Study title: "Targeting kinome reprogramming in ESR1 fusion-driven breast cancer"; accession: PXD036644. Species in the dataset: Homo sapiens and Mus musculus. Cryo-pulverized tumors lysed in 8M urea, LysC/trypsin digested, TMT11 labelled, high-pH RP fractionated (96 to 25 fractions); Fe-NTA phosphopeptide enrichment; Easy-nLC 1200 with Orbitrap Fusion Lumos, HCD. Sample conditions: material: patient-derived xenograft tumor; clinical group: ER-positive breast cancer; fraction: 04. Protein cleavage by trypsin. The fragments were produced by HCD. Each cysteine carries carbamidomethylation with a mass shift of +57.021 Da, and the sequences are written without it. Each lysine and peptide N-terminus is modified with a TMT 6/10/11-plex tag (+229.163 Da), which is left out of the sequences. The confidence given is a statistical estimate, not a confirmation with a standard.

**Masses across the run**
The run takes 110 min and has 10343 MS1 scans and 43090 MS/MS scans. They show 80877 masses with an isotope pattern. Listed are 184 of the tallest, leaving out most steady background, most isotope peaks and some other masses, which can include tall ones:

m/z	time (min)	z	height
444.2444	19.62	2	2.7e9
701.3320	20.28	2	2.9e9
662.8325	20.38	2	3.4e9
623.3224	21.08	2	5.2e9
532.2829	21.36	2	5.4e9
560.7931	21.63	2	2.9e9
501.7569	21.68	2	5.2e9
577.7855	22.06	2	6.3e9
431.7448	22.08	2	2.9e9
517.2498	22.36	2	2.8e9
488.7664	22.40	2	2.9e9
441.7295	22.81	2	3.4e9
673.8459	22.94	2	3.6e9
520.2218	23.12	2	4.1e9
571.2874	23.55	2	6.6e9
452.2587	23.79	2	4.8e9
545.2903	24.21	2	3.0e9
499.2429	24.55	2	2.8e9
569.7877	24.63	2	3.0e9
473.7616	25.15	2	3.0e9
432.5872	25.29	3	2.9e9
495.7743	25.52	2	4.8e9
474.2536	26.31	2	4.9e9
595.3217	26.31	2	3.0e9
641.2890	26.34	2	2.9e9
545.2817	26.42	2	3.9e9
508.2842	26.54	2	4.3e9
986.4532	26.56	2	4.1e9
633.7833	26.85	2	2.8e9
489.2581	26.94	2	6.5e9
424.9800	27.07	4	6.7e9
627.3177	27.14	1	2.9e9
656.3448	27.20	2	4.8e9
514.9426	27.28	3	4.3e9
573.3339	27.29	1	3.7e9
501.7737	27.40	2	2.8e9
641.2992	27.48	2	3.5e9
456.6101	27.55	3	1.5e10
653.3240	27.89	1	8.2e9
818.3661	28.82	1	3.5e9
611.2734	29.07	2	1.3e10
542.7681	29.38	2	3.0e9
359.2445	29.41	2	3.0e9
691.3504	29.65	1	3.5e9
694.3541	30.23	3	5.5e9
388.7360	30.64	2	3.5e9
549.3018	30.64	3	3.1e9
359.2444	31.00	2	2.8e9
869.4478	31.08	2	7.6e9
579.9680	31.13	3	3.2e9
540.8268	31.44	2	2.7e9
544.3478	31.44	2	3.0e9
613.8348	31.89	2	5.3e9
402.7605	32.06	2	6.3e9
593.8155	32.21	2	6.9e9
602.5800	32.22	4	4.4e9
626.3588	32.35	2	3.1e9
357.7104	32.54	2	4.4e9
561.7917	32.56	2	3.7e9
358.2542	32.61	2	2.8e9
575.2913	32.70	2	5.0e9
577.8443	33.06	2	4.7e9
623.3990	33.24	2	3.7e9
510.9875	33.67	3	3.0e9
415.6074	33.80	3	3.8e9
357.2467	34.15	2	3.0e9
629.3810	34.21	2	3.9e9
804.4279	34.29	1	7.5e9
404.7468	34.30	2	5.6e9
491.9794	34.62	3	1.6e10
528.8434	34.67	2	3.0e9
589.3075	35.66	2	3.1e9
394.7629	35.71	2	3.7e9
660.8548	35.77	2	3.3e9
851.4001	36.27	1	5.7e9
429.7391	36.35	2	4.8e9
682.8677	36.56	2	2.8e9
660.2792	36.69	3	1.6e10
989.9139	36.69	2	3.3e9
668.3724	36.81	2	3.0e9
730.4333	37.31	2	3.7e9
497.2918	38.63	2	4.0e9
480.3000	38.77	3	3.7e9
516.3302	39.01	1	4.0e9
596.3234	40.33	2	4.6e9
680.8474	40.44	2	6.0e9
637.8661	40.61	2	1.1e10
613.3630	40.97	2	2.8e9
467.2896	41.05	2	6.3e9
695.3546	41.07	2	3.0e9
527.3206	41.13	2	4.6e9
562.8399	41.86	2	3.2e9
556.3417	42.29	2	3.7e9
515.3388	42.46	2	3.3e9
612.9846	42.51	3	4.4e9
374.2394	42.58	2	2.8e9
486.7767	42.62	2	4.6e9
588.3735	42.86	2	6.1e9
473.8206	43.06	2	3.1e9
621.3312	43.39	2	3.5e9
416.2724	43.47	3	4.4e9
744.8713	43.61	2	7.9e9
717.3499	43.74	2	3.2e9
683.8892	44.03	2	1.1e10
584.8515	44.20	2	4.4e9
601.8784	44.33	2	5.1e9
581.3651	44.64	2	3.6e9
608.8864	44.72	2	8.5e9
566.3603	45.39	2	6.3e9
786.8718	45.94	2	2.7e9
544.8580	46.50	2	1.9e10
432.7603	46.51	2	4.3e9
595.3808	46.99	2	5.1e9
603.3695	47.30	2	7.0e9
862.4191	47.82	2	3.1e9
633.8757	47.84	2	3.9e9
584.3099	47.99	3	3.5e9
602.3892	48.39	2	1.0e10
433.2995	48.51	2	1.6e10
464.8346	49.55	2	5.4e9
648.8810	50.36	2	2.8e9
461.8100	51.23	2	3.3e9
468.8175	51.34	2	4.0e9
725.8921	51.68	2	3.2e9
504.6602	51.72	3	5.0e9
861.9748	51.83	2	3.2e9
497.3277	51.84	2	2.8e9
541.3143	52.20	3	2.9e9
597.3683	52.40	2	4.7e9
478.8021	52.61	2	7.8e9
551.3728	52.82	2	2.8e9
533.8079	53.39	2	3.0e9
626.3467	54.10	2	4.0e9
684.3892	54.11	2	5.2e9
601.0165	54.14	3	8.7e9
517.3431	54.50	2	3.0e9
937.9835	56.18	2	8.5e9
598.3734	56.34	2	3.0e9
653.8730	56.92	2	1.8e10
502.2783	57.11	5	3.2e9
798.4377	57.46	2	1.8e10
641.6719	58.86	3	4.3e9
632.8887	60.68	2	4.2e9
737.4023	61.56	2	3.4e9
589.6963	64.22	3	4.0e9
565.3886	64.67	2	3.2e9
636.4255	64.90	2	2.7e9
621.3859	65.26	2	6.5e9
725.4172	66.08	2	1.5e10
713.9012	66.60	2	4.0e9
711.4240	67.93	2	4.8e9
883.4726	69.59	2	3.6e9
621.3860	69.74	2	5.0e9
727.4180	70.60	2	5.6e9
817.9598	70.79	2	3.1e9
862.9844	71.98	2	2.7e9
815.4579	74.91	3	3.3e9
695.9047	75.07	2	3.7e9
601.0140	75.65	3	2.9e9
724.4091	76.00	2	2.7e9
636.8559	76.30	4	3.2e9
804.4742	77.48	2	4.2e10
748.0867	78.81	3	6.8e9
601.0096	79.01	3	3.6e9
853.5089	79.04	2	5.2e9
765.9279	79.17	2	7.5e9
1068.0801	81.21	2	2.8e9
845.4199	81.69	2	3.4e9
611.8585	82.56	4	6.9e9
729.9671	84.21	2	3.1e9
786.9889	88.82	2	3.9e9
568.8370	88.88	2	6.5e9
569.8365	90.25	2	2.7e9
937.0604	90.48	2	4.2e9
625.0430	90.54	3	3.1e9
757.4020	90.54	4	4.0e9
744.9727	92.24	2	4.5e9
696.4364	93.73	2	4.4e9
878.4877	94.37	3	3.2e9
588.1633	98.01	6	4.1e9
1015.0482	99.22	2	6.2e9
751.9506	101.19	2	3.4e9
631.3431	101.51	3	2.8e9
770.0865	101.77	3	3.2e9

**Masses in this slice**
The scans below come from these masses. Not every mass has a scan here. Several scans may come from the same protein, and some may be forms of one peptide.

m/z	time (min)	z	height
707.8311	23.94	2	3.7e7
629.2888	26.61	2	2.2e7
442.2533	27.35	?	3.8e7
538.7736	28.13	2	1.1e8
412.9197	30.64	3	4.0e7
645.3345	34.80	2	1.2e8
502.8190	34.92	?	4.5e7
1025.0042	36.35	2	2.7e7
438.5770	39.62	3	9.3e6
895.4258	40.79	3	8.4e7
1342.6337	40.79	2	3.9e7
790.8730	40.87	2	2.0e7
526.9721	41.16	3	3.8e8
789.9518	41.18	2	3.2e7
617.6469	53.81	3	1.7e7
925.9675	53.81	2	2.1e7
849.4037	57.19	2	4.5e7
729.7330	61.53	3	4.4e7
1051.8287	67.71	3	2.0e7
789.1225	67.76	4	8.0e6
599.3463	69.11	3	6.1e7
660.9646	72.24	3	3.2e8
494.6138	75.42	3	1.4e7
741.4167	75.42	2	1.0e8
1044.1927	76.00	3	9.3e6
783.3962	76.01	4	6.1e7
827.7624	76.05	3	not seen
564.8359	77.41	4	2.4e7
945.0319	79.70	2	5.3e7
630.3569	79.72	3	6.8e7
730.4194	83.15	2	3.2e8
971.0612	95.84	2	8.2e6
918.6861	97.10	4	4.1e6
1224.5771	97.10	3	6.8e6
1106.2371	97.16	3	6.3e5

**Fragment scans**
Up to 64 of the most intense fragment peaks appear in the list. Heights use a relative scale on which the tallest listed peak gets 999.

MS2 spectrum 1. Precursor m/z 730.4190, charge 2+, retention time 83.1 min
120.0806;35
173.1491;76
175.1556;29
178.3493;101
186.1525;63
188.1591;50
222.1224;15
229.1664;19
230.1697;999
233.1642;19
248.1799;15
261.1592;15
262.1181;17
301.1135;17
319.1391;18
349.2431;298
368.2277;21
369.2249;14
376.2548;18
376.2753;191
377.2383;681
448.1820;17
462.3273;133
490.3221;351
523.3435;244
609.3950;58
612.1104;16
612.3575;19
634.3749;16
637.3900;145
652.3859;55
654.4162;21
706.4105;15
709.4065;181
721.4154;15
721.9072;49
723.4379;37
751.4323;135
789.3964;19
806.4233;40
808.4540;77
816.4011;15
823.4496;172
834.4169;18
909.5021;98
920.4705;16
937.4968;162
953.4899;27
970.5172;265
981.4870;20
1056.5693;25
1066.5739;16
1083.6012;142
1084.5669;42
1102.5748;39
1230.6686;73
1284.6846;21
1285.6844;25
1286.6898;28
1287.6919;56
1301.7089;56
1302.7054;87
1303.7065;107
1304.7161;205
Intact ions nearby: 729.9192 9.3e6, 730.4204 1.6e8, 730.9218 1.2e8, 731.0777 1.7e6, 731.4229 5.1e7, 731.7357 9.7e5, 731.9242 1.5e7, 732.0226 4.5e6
Best match: FIFNGEFK
ID confidence: 0.99
What each peak is: Imm-F (120.0806), whole tag (230.1697), int. IF-28 (233.1642), int. IF (261.1592), int. FN (262.1181), int. NGE (301.1135), int. FNG (319.1391), a1 (349.2431), y1 (376.2753), b1 (377.2383), int. FNGE (448.1820), a2 (462.3273), b2 (490.3221), y2 (523.3435), a3 (609.3950), y3-18 (634.3749), b3 (637.3900), y3 (652.3859), y4 (709.4065), precursor-18^2 (721.4154), precursor-17^2 (721.9072), a4 (723.4379), b4 (751.4323), y5-17 (806.4233), b5 (808.4540), y5 (823.4496), a6 (909.5021), b6-17 (920.4705), b6 (937.4968), y6-17 (953.4899), y6 (970.5172), a7 (1056.5693), y7 (1083.6012), b7 (1084.5669)

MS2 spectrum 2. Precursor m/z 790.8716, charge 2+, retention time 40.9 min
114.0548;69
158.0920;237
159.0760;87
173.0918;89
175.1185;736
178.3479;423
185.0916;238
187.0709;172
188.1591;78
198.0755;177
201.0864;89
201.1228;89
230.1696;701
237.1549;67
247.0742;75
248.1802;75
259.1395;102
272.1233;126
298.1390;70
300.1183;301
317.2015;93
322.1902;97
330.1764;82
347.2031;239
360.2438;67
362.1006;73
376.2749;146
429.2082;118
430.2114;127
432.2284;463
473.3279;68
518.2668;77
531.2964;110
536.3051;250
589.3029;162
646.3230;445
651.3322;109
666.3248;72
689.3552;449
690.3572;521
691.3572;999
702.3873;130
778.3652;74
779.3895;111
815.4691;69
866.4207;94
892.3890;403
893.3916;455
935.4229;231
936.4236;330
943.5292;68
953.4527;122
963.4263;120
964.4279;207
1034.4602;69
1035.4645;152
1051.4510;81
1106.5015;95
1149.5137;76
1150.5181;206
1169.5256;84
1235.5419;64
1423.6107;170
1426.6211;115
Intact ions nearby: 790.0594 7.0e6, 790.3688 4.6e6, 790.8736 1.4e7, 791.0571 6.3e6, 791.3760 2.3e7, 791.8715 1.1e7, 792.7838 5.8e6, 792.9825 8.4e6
Best match: SDVDMDAAAEATR
ID confidence: 0.99
What each peak is: y1-17 (158.0920), y1 (175.1185), whole tag (230.1696), y2-17 (259.1395), int. AAE (272.1233), b1 (317.2015), y3-17 (330.1764), y3 (347.2031), int. DMD (362.1006), b2 (432.2284), b3 (531.2964), b4 (646.3230), y7 (689.3552), b6 (892.3890), b6 M+1 (893.3916), y9 (935.4229), b7 (963.4263), b8 (1034.4602), y11 (1149.5137)

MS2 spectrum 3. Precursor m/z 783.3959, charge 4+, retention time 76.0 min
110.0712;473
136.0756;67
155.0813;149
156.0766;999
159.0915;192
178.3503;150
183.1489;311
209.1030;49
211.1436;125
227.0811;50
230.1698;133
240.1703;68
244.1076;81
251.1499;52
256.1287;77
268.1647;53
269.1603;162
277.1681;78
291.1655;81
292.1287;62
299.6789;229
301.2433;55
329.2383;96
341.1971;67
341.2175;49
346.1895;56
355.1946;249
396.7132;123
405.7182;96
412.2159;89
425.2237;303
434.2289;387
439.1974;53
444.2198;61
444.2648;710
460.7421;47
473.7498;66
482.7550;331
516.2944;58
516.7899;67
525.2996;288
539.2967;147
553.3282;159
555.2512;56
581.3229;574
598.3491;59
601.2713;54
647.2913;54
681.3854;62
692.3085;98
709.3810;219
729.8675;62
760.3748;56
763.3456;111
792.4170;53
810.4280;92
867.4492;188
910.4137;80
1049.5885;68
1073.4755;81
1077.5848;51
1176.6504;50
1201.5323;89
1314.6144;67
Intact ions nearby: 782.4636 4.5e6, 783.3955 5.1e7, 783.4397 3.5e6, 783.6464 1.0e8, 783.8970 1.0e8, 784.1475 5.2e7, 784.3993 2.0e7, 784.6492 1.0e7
Best match: VDHQTGPIVWGEPGTNGQHAFYQLIH
ID confidence: 0.90
What each peak is: Imm-H (110.0712), Imm-Y (136.0756), int. GP (155.0813), y1 (156.0766), Imm-W (159.0915), int. PI-28 (183.1489), int. HA (209.1030), int. PI (211.1436), whole tag (230.1698), int. WG (244.1076), y2-18 (251.1499), int. TGP (256.1287), int. GPI (268.1647), y2 (269.1603), b3^2 (291.1655), int. YQ (292.1287), a1 (301.2433), b1 (329.2383), b4-18^2 (346.1895), b4^2 (355.1946), b5-18^2 (396.7132), b5^2 (405.7182), b6-18^2 (425.2237), b6^2 (434.2289), int. FYQ (439.1974), b2 (444.2648), b7-18^2 (473.7498), b7^2 (482.7550), b8^2 (539.2967), a3 (553.3282), int. PGTNGQ (555.2512), b3 (581.3229), a4 (681.3854), b4 (709.3810), b5-18 (792.4170), b5 (810.4280), b6 (867.4492), a8 (1049.5885), b8 (1077.5848), b9 (1176.6504)

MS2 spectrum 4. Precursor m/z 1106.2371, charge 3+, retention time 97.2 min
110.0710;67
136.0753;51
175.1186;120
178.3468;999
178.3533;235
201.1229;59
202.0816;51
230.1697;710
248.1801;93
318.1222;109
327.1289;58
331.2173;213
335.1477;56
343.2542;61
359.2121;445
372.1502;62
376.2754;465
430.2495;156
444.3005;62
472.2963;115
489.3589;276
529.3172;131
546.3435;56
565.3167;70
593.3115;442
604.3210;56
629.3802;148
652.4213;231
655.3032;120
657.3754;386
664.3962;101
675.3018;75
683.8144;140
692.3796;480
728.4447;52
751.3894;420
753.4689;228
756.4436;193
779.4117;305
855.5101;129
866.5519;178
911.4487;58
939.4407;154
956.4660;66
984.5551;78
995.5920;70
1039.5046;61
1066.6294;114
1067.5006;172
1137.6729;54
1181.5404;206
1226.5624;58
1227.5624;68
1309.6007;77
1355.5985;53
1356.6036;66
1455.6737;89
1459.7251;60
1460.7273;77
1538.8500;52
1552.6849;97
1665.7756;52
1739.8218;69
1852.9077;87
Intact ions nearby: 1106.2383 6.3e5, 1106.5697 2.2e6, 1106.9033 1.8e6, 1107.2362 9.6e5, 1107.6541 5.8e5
Best match: EAYVSCQNQGADLLSINSAAELTYLK
ID confidence: 0.99
What each peak is: Imm-Y (136.0753), int. LS (201.1229), int. NS (202.0816), whole tag (230.1697), a1 (331.2173), b1 (359.2121), int. QGAD (372.1502), y1 (376.2754), b2 (430.2495), y2 (489.3589), a3 (565.3167), b3 (593.3115), y3 (652.4213), b4 (692.3796), y4 (753.4689), b5 (779.4117), y5 (866.5519), a6 (911.4487), b6 (939.4407), y6 (995.5920), a7 (1039.5046), y7 (1066.6294), b7 (1067.5006), y8 (1137.6729), b8 (1181.5404), b9 (1309.6007), y12 (1538.8500), b12 (1552.6849), b13 (1665.7756)
Probable second peptide in the scan: ELGQVVECSLDFGLVCR (2+), giving y1 (175.1186), y2 (335.1477), b2 (472.2963), b3 (529.3172), y5 (604.3210), b4 (657.3754), y6 (751.3894), b5 (756.4436), b6 (855.5101), b7 (984.5551), y10 (1226.5624), y11 (1355.5985), b11 (1459.7251)

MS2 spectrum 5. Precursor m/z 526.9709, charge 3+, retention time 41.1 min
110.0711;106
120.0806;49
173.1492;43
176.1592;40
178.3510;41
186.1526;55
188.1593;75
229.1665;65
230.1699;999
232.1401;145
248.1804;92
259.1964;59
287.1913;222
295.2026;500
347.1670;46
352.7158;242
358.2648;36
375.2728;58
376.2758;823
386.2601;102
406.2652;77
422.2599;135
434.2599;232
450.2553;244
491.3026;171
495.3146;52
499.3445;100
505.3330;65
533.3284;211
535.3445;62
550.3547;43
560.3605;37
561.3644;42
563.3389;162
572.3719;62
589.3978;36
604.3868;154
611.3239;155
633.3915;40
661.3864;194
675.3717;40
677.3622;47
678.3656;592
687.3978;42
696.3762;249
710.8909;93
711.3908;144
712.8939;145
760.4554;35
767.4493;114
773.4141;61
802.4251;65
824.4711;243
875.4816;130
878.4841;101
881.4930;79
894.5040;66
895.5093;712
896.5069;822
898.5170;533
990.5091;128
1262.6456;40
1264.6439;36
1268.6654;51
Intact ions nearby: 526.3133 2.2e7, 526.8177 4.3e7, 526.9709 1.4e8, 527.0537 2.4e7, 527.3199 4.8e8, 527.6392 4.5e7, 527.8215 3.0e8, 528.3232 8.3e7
Best match: GFVQVDDGRK
ID confidence: 0.99
What each peak is: Imm-F (120.0806), whole tag (230.1699), a1 (259.1964), b1 (287.1913), y3^2 (295.2026), y4^2 (352.7158), y1-18 (358.2648), y1 (376.2758), a2 (406.2652), b2 (434.2599), a3 (505.3330), b3 (533.3284), y3-17 (572.3719), y3 (589.3978), a4 (633.3915), b4 (661.3864), y4-17 (687.3978), b5 (760.4554), y5-17 (802.4251), b6 (875.4816), b7 (990.5091)

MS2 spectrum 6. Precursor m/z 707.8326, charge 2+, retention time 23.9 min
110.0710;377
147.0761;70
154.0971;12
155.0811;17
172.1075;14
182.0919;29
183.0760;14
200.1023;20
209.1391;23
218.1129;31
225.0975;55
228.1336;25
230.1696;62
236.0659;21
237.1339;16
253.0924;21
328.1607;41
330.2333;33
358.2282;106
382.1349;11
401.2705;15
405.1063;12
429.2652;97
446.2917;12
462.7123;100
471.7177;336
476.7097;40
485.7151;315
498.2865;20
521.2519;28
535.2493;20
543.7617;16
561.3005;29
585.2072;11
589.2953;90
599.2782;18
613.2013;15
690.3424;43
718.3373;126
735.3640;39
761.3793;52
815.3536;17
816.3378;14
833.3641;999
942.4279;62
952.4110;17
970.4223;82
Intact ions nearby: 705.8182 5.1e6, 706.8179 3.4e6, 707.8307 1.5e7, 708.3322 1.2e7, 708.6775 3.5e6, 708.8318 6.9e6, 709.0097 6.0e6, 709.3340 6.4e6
Best match: QACEDHVQAQ
ID confidence: 0.99
What each peak is: Imm-H (110.0710), y1 (147.0761), y2-18 (200.1023), int. HV-28 (209.1391), y2 (218.1129), int. DH-28 (225.0975), int. VQ (228.1336), whole tag (230.1696), int. HV (237.1339), int. DH (253.0924), y3-18 (328.1607), a1 (330.2333), b1 (358.2282), int. EDH (382.1349), a2 (401.2705), int. CED (405.1063), b2 (429.2652), b6-18^2 (476.7097), b6^2 (485.7151), b7^2 (535.2493), a3 (561.3005), b3 (589.2953), b8^2 (599.2782), a4 (690.3424), b4 (718.3373), b5-18 (815.3536), b5-17 (816.3378), b5 (833.3641), a6 (942.4279), b6-18 (952.4110), b6 (970.4223)

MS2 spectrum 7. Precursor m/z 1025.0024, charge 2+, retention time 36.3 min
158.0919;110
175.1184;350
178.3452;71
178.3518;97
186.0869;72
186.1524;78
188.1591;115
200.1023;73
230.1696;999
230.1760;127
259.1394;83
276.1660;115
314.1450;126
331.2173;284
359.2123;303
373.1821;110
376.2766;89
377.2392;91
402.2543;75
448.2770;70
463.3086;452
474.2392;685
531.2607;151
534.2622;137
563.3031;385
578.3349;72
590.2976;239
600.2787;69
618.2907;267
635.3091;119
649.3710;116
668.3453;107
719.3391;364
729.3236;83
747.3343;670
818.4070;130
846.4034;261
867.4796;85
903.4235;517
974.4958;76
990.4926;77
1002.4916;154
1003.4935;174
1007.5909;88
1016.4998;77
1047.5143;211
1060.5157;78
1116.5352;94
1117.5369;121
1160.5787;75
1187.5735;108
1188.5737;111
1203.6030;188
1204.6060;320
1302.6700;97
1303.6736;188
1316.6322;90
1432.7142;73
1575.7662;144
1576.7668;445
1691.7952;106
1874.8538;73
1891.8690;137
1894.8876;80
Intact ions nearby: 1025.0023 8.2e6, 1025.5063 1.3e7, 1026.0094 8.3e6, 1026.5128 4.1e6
Best match: EDGSEVGVGGAQVTGSNTR
ID confidence: 0.99
What each peak is: y1-17 (158.0919), y1 (175.1184), int. GGA (186.0869), int. AQ (200.1023), whole tag (230.1696), y2-17 (259.1394), y2 (276.1660), int. GGAQ (314.1450), a1 (331.2173), b1 (359.2123), y3-17 (373.1821), b2 (474.2392), b3 (531.2607), y5 (534.2622), a4 (590.2976), b4-18 (600.2787), b4 (618.2907), y6 (635.3091), a5 (719.3391), b5-18 (729.3236), b5 (747.3343), a6 (818.4070), b6 (846.4034), b7 (903.4235), a8 (974.4958), y10 (990.4926), b8 (1002.4916), b8 M+1 (1003.4935), precursor-17^2 (1016.4998), y11 (1047.5143), b10 (1116.5352), b10 M+1 (1117.5369), b11 (1187.5735), b11 M+1 (1188.5737), y13 (1203.6030), y14 (1302.6700), y17 (1575.7662)

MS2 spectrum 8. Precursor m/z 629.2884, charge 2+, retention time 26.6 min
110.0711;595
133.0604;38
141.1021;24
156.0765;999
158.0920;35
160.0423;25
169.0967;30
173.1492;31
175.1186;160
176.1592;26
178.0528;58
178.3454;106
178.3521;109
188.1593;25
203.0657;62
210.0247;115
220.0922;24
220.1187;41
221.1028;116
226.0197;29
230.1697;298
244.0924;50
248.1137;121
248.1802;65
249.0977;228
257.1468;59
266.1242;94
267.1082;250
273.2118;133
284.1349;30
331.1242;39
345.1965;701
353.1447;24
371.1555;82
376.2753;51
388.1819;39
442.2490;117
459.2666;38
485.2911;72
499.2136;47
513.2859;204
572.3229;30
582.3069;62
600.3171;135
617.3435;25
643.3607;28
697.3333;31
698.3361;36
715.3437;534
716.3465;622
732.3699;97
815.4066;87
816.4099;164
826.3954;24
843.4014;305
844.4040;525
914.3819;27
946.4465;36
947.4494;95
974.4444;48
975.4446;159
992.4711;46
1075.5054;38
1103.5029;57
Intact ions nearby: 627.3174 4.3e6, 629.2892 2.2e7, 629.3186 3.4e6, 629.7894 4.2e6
Best match: DPASDQMQH
ID confidence: 0.99
What each peak is: Imm-H (110.0711), int. PA-28 (141.1021), y1 (156.0765), int. PA (169.0967), int. SD (203.0657), whole tag (230.1697), int. DQ (244.0924), y2-18 (266.1242), y2-17 (267.1082), y2 (284.1349), int. SDQ (331.1242), b1 (345.1965), int. PASD (371.1555), b2 (442.2490), a3 (485.2911), int. PASDQ (499.2136), b3 (513.2859), a4 (572.3229), b4-18 (582.3069), b4 (600.3171), b5-18 (697.3333), b5 (715.3437), a6 (815.4066), b6 (843.4014), a7 (946.4465), b7 (974.4444)

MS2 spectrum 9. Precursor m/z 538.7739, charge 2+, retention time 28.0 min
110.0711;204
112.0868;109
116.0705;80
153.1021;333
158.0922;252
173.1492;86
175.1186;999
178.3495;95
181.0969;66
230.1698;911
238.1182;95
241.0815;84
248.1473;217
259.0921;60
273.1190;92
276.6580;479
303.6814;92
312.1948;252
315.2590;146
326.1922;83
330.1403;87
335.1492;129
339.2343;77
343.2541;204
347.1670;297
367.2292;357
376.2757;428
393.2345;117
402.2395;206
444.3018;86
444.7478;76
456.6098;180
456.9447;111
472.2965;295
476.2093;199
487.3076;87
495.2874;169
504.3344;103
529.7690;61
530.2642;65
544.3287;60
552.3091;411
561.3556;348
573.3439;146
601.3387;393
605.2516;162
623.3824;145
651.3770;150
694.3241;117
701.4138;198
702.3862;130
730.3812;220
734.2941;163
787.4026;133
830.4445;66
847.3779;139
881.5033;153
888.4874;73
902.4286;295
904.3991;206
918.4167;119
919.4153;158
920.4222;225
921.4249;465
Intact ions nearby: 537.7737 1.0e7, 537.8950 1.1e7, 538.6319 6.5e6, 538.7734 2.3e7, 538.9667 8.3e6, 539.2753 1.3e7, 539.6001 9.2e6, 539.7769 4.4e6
Best match: LEEEGDR
ID confidence: 0.99
What each peak is: Imm-R-17 (112.0868), y1-17 (158.0922), y1 (175.1186), whole tag (230.1698), y2-17 (273.1190), a1 (315.2590), y3-17 (330.1403), b1 (343.2541), y3 (347.1670), a2 (444.3018), b2 (472.2965), y4 (476.2093), precursor-18^2 (529.7690), precursor-17^2 (530.2642), a3 (573.3439), b3 (601.3387), y5 (605.2516), a4 (702.3862), b4 (730.3812), y6 (734.2941), b5 (787.4026), b6 (902.4286)

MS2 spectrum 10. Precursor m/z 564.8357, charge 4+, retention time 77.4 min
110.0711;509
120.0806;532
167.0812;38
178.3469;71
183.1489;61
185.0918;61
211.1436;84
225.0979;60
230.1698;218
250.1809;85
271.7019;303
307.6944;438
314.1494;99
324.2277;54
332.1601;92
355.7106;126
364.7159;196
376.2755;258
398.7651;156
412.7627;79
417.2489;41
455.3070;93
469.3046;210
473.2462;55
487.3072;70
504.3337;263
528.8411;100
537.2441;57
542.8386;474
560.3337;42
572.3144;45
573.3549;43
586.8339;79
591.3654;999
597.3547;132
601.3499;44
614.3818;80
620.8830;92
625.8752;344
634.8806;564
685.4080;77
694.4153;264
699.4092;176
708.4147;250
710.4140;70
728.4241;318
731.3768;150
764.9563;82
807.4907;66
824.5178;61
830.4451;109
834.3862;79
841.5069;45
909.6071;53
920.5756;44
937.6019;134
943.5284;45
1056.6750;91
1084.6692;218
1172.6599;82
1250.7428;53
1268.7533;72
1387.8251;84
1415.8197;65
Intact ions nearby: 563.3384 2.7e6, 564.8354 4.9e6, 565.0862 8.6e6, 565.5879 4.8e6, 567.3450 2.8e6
Best match: IRDPILFPSFIHSQK
ID confidence: 0.99
What each peak is: Imm-H (110.0711), Imm-F (120.0806), int. PS-18 (167.0812), int. PI-28 (183.1489), int. PS (185.0918), int. PI (211.1436), int. HS (225.0979), whole tag (230.1698), b2^2 (250.1809), b3^2 (307.6944), int. FPS-18 (314.1494), int. PIL (324.2277), int. FPS (332.1601), y4-18^2 (355.7106), y4^2 (364.7159), y1 (376.2755), b5^2 (412.7627), b6^2 (469.3046), y2-17 (487.3072), y2 (504.3337), b7^2 (542.8386), precursor-18^4 (560.3337), y3-18 (573.3549), y8^2 (586.8339), y3 (591.3654), b3-17 (597.3547), b3 (614.3818), b9-18^2 (625.8752), b9^2 (634.8806), b10-18^2 (699.4092), b10^2 (708.4147), y4-18 (710.4140), y4 (728.4241), b11^2 (764.9563), b5-17 (807.4907), b5 (824.5178), y5 (841.5069), a6 (909.6071), b6-17 (920.5756), b6 (937.6019), a7 (1056.6750), b7 (1084.6692), y8 (1172.6599), b9-18 (1250.7428), b9 (1268.7533), a10 (1387.8251), b10 (1415.8197)

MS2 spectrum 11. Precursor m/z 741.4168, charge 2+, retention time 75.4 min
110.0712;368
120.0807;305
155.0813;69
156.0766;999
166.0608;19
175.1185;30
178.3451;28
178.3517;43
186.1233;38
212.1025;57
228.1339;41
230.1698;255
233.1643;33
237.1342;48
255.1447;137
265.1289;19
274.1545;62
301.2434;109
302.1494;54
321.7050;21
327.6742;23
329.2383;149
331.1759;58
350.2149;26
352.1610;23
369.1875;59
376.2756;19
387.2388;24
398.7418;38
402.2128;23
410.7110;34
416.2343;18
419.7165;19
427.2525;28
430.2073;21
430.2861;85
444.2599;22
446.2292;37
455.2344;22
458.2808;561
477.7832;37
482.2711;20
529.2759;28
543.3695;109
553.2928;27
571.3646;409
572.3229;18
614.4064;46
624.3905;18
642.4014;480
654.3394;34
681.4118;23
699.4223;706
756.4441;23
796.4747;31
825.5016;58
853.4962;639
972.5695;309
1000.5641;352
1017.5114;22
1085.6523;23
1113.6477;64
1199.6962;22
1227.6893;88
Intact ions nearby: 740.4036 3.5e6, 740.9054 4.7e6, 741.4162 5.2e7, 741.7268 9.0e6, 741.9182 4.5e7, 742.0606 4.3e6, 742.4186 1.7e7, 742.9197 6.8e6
Best match: VEIAGPGFINVH
ID confidence: 0.99
What each peak is: Imm-H (110.0712), Imm-F (120.0807), int. GP (155.0813), y1 (156.0766), int. GPG (212.1025), int. IN (228.1339), whole tag (230.1698), y2-18 (237.1342), y2 (255.1447), a1 (301.2434), int. PGF (302.1494), b1 (329.2383), y3-17 (352.1610), y3 (369.1875), a2 (430.2861), b2 (458.2808), y4 (482.2711), int. PGFIN (529.2759), a3 (543.3695), b3 (571.3646), a4 (614.4064), b4-18 (624.3905), b4 (642.4014), b5-18 (681.4118), b5 (699.4223), b6 (796.4747), a7 (825.5016), b7 (853.4962), a8 (972.5695), b8 (1000.5641), a9 (1085.6523), b9 (1113.6477), a10 (1199.6962), b10 (1227.6893)

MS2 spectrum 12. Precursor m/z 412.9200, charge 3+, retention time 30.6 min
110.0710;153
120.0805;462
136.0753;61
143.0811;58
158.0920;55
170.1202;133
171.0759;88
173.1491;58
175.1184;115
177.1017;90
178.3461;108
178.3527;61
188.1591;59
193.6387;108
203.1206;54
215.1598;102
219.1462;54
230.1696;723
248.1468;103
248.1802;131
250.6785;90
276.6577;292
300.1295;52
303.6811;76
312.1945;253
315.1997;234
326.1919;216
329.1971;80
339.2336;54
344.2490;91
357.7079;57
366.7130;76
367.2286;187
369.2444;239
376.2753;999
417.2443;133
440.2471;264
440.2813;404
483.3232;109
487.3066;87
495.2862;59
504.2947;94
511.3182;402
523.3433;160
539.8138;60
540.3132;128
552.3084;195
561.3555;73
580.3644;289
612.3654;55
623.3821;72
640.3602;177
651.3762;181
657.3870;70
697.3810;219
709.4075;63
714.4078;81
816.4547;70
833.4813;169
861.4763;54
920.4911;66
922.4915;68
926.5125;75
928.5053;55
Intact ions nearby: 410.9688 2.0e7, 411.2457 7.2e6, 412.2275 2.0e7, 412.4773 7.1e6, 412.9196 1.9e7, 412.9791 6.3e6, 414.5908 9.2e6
Best match: RAAEGFK
ID confidence: 0.99
What each peak is: Imm-F (120.0805), int. AA (143.0811), b1^2 (193.6387), whole tag (230.1696), b4^2 (329.1971), b5^2 (357.7079), y1 (376.2753), b2-17 (440.2813), b3-17 (511.3182), y2 (523.3433), y3 (580.3644), b4-17 (640.3602), b4 (657.3870), b5-17 (697.3810), y4 (709.4075), b5 (714.4078), a6 (833.4813), b6 (861.4763)

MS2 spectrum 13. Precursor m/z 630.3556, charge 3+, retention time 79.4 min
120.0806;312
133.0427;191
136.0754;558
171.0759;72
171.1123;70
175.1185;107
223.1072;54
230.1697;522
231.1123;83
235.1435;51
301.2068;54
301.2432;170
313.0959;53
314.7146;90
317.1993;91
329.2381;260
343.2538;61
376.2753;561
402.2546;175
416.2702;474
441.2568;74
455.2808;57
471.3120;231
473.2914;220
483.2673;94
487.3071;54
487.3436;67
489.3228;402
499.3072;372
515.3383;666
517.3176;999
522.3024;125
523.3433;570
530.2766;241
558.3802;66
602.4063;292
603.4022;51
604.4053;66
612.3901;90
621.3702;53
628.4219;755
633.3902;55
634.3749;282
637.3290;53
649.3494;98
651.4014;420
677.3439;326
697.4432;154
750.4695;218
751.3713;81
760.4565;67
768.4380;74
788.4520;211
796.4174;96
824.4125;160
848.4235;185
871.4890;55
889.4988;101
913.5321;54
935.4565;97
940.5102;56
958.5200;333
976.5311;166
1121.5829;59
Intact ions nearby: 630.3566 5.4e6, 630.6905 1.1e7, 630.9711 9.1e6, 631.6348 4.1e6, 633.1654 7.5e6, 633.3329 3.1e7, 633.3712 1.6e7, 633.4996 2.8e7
Best match: ATILCTSYVQFK
ID confidence: 0.99
What each peak is: Imm-F (120.0806), Imm-C(cam) (133.0427), Imm-Y (136.0754), whole tag (230.1697), b1 (301.2068), y1 (376.2753), b2 (402.2546), a3 (487.3436), b3 (515.3383), y2 (523.3433), b4 (628.4219), y3-18 (633.3902), y3-17 (634.3749), y3 (651.4014), y4 (750.4695), a5 (760.4565), b5 (788.4520), b6-18 (871.4890), b6 (889.4988), y5 (913.5321), b7-18 (958.5200), b7 (976.5311), b8-18 (1121.5829)

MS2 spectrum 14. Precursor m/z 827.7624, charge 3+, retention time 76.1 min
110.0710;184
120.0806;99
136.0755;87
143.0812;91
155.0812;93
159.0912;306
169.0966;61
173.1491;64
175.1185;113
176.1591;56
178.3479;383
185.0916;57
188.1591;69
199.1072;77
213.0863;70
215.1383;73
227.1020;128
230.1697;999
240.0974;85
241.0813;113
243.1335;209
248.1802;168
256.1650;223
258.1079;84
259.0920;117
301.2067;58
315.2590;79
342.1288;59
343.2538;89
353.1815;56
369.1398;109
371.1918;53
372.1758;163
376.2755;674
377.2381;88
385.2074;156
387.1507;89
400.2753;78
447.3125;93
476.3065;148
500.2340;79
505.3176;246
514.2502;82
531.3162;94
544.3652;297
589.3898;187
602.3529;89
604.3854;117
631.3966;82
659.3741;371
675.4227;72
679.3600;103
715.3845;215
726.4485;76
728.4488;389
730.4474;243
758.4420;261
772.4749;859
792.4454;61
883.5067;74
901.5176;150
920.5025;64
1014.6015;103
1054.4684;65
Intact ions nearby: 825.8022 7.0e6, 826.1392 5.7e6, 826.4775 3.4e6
Best match: LGMAGVPEDGEQPGWPSPAK
ID confidence: 0.99
What each peak is: Imm-W (159.0912), whole tag (230.1697), a1 (315.2590), int. PED (342.1288), b1 (343.2538), int. PSPA (353.1815), y1 (376.2755), b2 (400.2753), y2 (447.3125), b3 (531.3162), y3 (544.3652), b4 (602.3529), y4 (631.3966), b5 (659.3741), y5 (728.4488), a6 (730.4474), b6 (758.4420)

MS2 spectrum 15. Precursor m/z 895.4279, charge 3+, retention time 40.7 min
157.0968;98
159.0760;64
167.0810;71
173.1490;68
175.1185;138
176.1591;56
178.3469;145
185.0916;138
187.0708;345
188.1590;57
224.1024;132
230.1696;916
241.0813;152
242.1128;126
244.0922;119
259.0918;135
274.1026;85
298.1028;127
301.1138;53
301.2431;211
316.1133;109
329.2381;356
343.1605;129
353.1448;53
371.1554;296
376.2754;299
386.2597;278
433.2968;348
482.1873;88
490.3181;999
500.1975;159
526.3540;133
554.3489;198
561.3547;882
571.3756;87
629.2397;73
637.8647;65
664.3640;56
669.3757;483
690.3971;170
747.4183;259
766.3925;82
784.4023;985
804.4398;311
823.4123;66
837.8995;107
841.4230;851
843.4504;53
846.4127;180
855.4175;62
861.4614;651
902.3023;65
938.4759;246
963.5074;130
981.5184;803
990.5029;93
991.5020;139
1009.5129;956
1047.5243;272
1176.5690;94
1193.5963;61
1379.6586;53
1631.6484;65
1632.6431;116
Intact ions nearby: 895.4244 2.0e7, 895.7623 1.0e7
Best match: VGPADDGPAPSGEEEGEGGGEAGGK
ID confidence: 0.99
What each peak is: int. PS-28 (157.0968), int. AD-28 (159.0760), int. PS-18 (167.0810), int. PS (185.0916), int. AD (187.0708), int. PSG-18 (224.1024), whole tag (230.1696), int. EE-18 (241.0813), int. PSG (242.1128), int. GEG (244.0922), int. EE (259.0918), int. SGE (274.1026), int. GEE-18 (298.1028), int. GEGG (301.1138), a1 (301.2431), int. GEE (316.1133), b1 (329.2381), int. PSGE (371.1554), y1 (376.2754), b2 (386.2597), y2 (433.2968), y3 (490.3181), int. PSGEE (500.1975), a4 (526.3540), b4 (554.3489), y4 (561.3547), int. PSGEEE (629.2397), b5 (669.3757), y5 (690.3971), y6 (747.4183), b6-18 (766.3925), b6 (784.4023), y7 (804.4398), b7-18 (823.4123), b7 (841.4230), y8-18 (843.4504), y8 (861.4614), b8 (938.4759), a9 (981.5184), y9 (990.5029), b9-18 (991.5020), b9 (1009.5129), y10 (1047.5243), y11 (1176.5690), b11 (1193.5963), b13 (1379.6586)

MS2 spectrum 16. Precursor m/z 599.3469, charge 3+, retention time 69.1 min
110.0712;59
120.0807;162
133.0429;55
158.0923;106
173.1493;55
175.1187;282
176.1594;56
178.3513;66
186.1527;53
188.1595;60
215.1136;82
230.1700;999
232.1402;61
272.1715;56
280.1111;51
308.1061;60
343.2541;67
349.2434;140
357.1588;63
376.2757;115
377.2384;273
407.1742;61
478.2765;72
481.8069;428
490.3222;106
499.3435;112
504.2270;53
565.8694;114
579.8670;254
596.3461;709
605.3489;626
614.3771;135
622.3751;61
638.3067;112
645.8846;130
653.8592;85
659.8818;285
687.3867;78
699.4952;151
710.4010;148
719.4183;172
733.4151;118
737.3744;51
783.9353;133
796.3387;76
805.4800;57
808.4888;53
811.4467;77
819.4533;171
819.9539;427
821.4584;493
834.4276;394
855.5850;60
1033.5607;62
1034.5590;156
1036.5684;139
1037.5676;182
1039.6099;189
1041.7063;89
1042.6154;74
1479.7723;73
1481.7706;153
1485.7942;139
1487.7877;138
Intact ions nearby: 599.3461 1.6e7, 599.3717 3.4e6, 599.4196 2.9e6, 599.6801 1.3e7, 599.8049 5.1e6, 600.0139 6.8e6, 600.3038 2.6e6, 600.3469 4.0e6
Best match: FIDKPVCFVGR
ID confidence: 0.99
What each peak is: Imm-F (120.0807), Imm-C(cam) (133.0429), y1-17 (158.0923), y1 (175.1187), y2-17 (215.1136), whole tag (230.1700), y2 (232.1402), int. CF-28 (280.1111), int. CF (308.1061), a1 (349.2434), int. PVC (357.1588), b1 (377.2384), int. VCF (407.1742), y4 (478.2765), b4^2 (481.8069), b2 (490.3222), int. PVCF (504.2270), b6^2 (579.8670), y8^2 (596.3461), b3 (605.3489), y5 (638.3067), y9^2 (653.8592), b7^2 (659.8818), y10^2 (710.4010), b8^2 (733.4151), y6 (737.3744), y7 (834.4276)

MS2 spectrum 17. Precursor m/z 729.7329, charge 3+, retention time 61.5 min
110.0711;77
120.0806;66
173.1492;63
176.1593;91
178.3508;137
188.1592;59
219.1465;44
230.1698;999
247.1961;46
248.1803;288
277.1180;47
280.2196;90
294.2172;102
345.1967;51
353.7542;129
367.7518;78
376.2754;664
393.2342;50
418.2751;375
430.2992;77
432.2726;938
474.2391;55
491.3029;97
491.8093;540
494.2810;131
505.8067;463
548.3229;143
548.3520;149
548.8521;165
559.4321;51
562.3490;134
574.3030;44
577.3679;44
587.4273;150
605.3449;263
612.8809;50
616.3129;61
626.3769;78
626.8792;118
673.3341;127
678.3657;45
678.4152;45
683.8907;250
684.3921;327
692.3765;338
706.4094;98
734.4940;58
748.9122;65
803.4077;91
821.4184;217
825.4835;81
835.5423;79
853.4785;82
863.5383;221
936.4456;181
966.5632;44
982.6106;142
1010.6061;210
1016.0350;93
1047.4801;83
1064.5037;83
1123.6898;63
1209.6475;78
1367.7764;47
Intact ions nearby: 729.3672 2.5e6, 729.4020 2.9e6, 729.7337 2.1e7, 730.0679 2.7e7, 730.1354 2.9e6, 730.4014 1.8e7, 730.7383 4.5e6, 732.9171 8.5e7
Best match: KFEFIQDESGGDK
ID confidence: 0.99
What each peak is: Imm-F (120.0806), whole tag (230.1698), int. FE (277.1180), b1^2 (294.2172), b2^2 (367.7518), y1 (376.2754), b3^2 (432.2726), y2 (491.3029), b4^2 (505.8067), y3 (548.3229), a1 (559.4321), b5^2 (562.3490), b1 (587.4273), y4 (605.3449), b6^2 (626.3769), b6^2 M+1 (626.8792), b7^2 (683.8907), b7^2 M+1 (684.3921), y5 (692.3765), b2 (734.4940), y6-18 (803.4077), y6 (821.4184), a3 (835.5423), b3 (863.5383), y7 (936.4456), a4 (982.6106), b4 (1010.6061), y8-17 (1047.4801), y8 (1064.5037), b5 (1123.6898)

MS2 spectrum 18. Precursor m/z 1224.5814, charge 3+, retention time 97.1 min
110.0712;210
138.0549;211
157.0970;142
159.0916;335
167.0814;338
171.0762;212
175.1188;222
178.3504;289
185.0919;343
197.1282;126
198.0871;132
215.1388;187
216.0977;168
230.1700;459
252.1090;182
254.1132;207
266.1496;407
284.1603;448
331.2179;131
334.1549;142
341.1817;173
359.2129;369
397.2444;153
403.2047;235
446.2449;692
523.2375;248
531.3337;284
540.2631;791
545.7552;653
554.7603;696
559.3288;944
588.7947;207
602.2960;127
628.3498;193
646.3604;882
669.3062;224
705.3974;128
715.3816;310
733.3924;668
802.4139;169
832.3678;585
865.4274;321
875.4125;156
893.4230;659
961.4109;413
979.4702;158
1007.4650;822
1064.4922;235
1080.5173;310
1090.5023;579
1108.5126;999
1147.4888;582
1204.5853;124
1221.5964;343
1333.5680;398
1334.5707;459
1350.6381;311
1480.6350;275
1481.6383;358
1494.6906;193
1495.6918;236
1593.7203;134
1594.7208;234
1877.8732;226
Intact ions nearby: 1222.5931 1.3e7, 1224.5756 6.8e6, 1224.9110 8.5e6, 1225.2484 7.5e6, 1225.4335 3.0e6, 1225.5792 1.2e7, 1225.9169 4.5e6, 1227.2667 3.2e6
Best match: ESISSCNTIESGITSPSVLFWWEYEHNNR
ID confidence: 0.99
What each peak is: Imm-H (110.0712), int. SP-28 (157.0970), Imm-W (159.0916), int. SP-18 (167.0814), y1 (175.1188), int. SP (185.0919), int. TI-18 (197.1282), int. NT-18 (198.0871), int. TI (215.1388), int. NT (216.0977), whole tag (230.1700), int. HN (252.1090), int. PSV-18 (266.1496), int. PSV (284.1603), a1 (331.2179), int. FW (334.1549), b1 (359.2129), int. PSVL (397.2444), y3 (403.2047), b2 (446.2449), y4-17 (523.2375), a3 (531.3337), y4 (540.2631), b3 (559.3288), b4-18 (628.3498), b4 (646.3604), y5 (669.3062), a5 (705.3974), b5-18 (715.3816), b5 (733.3924), y6 (832.3678), a6 (865.4274), b6-18 (875.4125), b6 (893.4230), y7 (961.4109), a7 (979.4702), b7 (1007.4650), y17-18^2 (1080.5173), b8-18 (1090.5023), b8 (1108.5126), y8 (1147.4888), b9 (1221.5964), y9 (1333.5680), y9 M+1 (1334.5707), b10 (1350.6381), y10 (1480.6350), y10 M+1 (1481.6383), b12 (1494.6906), b12 M+1 (1495.6918), y11 (1593.7203), y11 M+1 (1594.7208)

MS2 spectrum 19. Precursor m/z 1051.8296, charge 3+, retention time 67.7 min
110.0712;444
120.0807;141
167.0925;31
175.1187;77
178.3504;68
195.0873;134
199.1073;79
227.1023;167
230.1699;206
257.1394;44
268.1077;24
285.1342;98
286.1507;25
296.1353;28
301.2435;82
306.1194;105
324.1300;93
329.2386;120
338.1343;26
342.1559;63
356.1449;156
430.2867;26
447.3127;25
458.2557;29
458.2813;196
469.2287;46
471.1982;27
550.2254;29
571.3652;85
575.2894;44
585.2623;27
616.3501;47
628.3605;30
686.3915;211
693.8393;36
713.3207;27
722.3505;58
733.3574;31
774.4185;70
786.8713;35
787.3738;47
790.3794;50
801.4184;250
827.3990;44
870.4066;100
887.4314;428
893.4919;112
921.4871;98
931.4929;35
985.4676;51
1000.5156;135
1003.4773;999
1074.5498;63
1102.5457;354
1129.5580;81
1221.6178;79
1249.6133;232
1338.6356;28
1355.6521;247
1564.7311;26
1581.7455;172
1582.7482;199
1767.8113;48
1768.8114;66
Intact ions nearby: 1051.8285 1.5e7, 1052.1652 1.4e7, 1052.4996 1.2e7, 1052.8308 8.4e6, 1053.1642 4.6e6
Best match: VELDDSDVFHGEPEPEELPGGTGSQQR
ID confidence: 0.99
What each peak is: Imm-H (110.0712), Imm-F (120.0807), int. HG-28 (167.0925), y1 (175.1187), int. HG (195.0873), int. EP-28 (199.1073), int. EP (227.1023), whole tag (230.1699), int. FH-28 (257.1394), int. FH (285.1342), y2-17 (286.1507), a1 (301.2435), int. HGE-18 (306.1194), int. HGE (324.1300), b1 (329.2386), int. EPE-18 (338.1343), int. FHG (342.1559), int. EPE (356.1449), a2 (430.2867), b2 (458.2813), int. PEEL (469.2287), int. FHGE (471.1982), b3 (571.3652), y5 (575.2894), b4 (686.3915), b10^2 (693.8393), b11^2 (722.3505), y7 (733.3574), b12^2 (786.8713), b12^2 M+1 (787.3738), y8 (790.3794), b5 (801.4184), y9-17 (870.4066), y9 (887.4314), b7-18 (985.4676), y10 (1000.5156), b7 (1003.4773), a8 (1074.5498), b8 (1102.5457), y11 (1129.5580), a9 (1221.6178), b9 (1249.6133), y13-17 (1338.6356), y13 (1355.6521), y15-17 (1564.7311), y15 (1581.7455), y15 M+1 (1582.7482), y17 (1767.8113), y17 M+1 (1768.8114)

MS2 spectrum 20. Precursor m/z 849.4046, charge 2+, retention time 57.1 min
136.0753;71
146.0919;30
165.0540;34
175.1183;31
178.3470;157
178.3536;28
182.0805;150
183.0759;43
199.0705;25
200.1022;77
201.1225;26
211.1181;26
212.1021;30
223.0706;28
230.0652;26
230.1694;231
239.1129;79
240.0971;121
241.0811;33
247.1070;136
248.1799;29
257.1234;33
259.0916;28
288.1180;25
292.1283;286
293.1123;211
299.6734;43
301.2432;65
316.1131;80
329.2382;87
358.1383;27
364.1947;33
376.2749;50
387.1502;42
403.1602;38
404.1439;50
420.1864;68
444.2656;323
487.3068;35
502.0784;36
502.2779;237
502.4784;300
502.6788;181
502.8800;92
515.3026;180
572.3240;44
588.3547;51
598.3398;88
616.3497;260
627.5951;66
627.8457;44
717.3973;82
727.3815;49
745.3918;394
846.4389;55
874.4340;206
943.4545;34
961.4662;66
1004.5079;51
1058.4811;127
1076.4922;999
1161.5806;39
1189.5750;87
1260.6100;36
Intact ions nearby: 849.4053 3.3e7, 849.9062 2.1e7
Best match: VDATEESDLAQQY
ID confidence: 0.99
What each peak is: Imm-Y (136.0753), y1 (182.0805), int. AQ (200.1022), whole tag (230.1694), int. EE-18 (241.0811), int. QQ (257.1234), int. EE (259.0916), int. DAT (288.1180), y2-18 (292.1283), y2-17 (293.1123), a1 (301.2432), b1 (329.2382), y3-18 (420.1864), b2 (444.2656), a3 (487.3068), b3 (515.3026), a4 (588.3547), b4-18 (598.3398), b4 (616.3497), a5 (717.3973), b5-18 (727.3815), b5 (745.3918), a6 (846.4389), b6 (874.4340), b7-18 (943.4545), b7 (961.4662), b8-18 (1058.4811), b8 (1076.4922), a9 (1161.5806), b9 (1189.5750), b10 (1260.6100)

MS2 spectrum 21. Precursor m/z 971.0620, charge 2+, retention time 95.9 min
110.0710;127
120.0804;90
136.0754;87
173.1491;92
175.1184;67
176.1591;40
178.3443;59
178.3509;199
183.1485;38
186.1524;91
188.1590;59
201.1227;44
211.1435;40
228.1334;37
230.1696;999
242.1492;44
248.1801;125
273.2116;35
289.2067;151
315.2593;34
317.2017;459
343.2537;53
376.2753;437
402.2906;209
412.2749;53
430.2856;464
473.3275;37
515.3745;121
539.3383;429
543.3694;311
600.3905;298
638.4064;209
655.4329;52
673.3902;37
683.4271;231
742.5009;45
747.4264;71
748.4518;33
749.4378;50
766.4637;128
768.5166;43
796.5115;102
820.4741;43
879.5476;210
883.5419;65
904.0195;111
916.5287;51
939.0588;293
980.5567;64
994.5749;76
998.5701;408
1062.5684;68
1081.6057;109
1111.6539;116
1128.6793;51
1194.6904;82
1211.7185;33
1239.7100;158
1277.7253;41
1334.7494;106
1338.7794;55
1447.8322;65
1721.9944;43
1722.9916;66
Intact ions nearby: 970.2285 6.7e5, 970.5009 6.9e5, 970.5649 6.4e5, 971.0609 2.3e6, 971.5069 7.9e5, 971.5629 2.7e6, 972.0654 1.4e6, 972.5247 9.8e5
Best match: SLLGM[Oxidation]LSDLQVYK
ID confidence: 0.99
What each peak is: Imm-Y (136.0754), int. LS (201.1227), int. QV (228.1334), whole tag (230.1696), int. LQ (242.1492), a1 (289.2067), b1 (317.2017), y1 (376.2753), a2 (402.2906), b2-18 (412.2749), b2 (430.2856), a3 (515.3745), y2 (539.3383), b3 (543.3694), b4 (600.3905), y3 (638.4064), b5-64 (683.4271), b5 (747.4264), y4-18 (748.4518), y4-17 (749.4378), y4 (766.4637), b6-64 (796.5115), y5 (879.5476), b7-64 (883.5419), precursor-64^2 (939.0588), y6 (994.5749), b8-64 (998.5701), b8 (1062.5684), y7 (1081.6057), b9-64 (1111.6539), y8 (1194.6904), b10-64 (1239.7100), y9-64 (1277.7253), y10-64 (1334.7494), b11-64 (1338.7794), y11-64 (1447.8322)

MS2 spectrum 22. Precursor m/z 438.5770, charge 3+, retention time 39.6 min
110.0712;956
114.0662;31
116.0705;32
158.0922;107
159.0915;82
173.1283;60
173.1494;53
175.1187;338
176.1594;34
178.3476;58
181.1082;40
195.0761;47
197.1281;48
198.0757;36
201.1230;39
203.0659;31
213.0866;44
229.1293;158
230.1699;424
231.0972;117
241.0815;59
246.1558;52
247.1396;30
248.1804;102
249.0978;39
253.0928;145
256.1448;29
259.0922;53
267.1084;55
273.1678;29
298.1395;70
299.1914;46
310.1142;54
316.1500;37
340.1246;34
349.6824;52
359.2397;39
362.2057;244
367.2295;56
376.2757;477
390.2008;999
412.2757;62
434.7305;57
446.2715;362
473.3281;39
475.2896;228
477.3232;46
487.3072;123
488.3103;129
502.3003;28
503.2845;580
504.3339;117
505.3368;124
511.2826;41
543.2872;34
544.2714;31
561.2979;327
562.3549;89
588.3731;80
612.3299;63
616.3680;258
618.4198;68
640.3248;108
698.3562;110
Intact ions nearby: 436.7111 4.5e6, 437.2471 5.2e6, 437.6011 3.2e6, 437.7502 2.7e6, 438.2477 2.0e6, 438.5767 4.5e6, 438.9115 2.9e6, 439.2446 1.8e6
Best match: CLLHDSIAR
ID confidence: 0.99
What each peak is: Imm-H (110.0712), y1-17 (158.0922), int. SI-28 (173.1283), y1 (175.1187), int. SI (201.1230), int. DS (203.0659), y2-17 (229.1293), whole tag (230.1699), y2 (246.1558), int. HD (253.0928), int. DSI-18 (298.1395), int. DSI (316.1500), int. HDS (340.1246), y6^2 (349.6824), y3 (359.2397), a1 (362.2057), b1 (390.2008), b5^2 (434.7305), y4 (446.2715), a2 (475.2896), b2 (503.2845), y5-18 (543.2872), y5-17 (544.2714), y5 (561.2979), a3 (588.3731), b3 (616.3680), y6 (698.3562)

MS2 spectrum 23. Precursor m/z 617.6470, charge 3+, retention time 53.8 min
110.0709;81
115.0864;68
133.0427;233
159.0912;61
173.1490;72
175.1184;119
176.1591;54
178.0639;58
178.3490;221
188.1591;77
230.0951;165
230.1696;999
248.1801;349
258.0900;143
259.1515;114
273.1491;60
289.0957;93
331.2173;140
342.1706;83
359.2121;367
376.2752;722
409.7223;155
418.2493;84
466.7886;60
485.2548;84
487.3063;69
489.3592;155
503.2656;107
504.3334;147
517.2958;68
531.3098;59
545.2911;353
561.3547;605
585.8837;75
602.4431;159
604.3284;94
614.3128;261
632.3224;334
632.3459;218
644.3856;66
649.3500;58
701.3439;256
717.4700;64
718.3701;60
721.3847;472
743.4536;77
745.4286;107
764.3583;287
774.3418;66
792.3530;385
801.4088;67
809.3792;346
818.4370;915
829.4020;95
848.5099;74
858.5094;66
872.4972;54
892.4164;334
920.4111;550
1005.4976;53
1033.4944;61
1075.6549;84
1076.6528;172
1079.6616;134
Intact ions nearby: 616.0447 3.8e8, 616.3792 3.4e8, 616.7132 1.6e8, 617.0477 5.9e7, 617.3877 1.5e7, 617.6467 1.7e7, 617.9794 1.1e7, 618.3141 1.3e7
Best match: EWSCQLPCGQK
ID confidence: 0.99
What each peak is: Imm-C(cam) (133.0427), Imm-W (159.0912), int. PC-28 (230.0951), whole tag (230.1696), int. PC (258.0900), int. CQ (289.0957), a1 (331.2173), b1 (359.2121), y1 (376.2752), y5^2 (409.7223), y2-17 (487.3063), y2 (504.3334), a2 (517.2958), b2 (545.2911), y3 (561.3547), a3 (604.3284), b3-18 (614.3128), b3 (632.3224), y4 (721.3847), a4 (764.3583), b4-18 (774.3418), b4 (792.3530), y5-17 (801.4088), y5 (818.4370), a5 (892.4164), b5 (920.4111), a6 (1005.4976), b6 (1033.4944)

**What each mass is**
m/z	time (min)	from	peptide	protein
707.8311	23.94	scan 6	QACEDHVQAQ	CUL4A
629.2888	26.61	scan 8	DPASDQMQH	CAT
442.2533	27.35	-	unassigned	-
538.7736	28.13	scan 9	LEEEGDR	CUL4A
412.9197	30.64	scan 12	RAAEGFK	P4hb
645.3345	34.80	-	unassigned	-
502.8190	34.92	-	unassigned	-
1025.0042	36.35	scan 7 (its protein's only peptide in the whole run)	EDGSEVGVGGAQVTGSNTR	CUL3 (rests on one peptide)
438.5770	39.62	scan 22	CLLHDSIAR	GTF3C4
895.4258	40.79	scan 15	VGPADDGPAPSGEEEGEGGGEAGGK	GTF3C4
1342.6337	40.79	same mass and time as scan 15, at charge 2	VGPADDGPAPSGEEEGEGGGEAGGK	GTF3C4
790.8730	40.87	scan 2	SDVDMDAAAEATR	ARHGEF11
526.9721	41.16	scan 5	GFVQVDDGRK	RARS1
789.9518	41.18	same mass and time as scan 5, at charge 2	GFVQVDDGRK	RARS1
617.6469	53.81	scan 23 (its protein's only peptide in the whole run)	EWSCQLPCGQK	NFXL1 (rests on one peptide)
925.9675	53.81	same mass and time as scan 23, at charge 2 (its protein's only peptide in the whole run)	EWSCQLPCGQK	NFXL1 (rests on one peptide)
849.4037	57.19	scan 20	VDATEESDLAQQY	P4hb
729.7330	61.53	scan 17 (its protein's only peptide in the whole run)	KFEFIQDESGGDK	Mfge8 (rests on one peptide)
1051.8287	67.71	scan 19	VELDDSDVFHGEPEPEELPGGTGSQQR	ARHGEF11
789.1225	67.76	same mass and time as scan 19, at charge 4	VELDDSDVFHGEPEPEELPGGTGSQQR	ARHGEF11
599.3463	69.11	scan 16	FIDKPVCFVGR	RPA3
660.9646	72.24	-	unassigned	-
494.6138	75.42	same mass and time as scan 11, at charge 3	VEIAGPGFINVH	RARS1
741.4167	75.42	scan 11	VEIAGPGFINVH	RARS1
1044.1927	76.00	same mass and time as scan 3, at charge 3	VDHQTGPIVWGEPGTNGQHAFYQLIH	GPI
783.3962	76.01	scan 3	VDHQTGPIVWGEPGTNGQHAFYQLIH	GPI
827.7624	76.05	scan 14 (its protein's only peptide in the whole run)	LGMAGVPEDGEQPGWPSPAK	ABL2 (rests on one peptide)
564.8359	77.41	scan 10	IRDPILFPSFIHSQK	CAT
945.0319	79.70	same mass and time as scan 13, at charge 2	ATILCTSYVQFK	RPA3
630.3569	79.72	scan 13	ATILCTSYVQFK	RPA3
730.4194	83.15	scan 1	FIFNGEFK	CUL4A
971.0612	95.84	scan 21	SLLGM[Oxidation]LSDLQVYK	CUL4A
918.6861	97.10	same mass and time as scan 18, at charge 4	ESISSCNTIESGITSPSVLFWWEYEHNNR	GTF3C4
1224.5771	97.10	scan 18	ESISSCNTIESGITSPSVLFWWEYEHNNR	GTF3C4
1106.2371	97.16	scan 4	EAYVSCQNQGADLLSINSAAELTYLK	LY75

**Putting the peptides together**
- Scans 1, 6, 9 and 21: 4 peptides of Cullin-4A (CUL4A, Q13619, Homo sapiens). These scans cover residues 108-117, 216-228, 267-273 and 654-661 of its 759 residues.
- Scans 2 and 19: 2 peptides of Rho guanine nucleotide exchange factor 11 (ARHGEF11, O15085, Homo sapiens). These scans cover residues 635-647 and 1112-1138 of its 1522 residues.
- Scans 5 and 11: 2 peptides of Arginine--tRNA ligase, cytoplasmic (RARS1, P54136, Homo sapiens). These scans cover residues 154-165 and 353-362 of its 660 residues.
- Scans 8 and 10: 2 peptides of Catalase (CAT, P04040, Homo sapiens). These scans cover residues 6-14 and 155-169 of its 527 residues.
- Scans 12 and 20: 2 peptides of Protein disulfide-isomerase (P4hb, P09103, Mus musculus). These scans cover residues 84-96 and 279-285 of its 509 residues.
- Scans 13 and 16: 2 peptides of Replication protein A 14 kDa subunit (RPA3, P35244, Homo sapiens). These scans cover residues 20-30 and 77-88 of its 121 residues.
- Scans 15, 18 and 22: 3 peptides of General transcription factor 3C polypeptide 4 (GTF3C4, Q9UKN8, Homo sapiens). These scans cover residues 9-33, 298-326 and 788-796 of its 822 residues.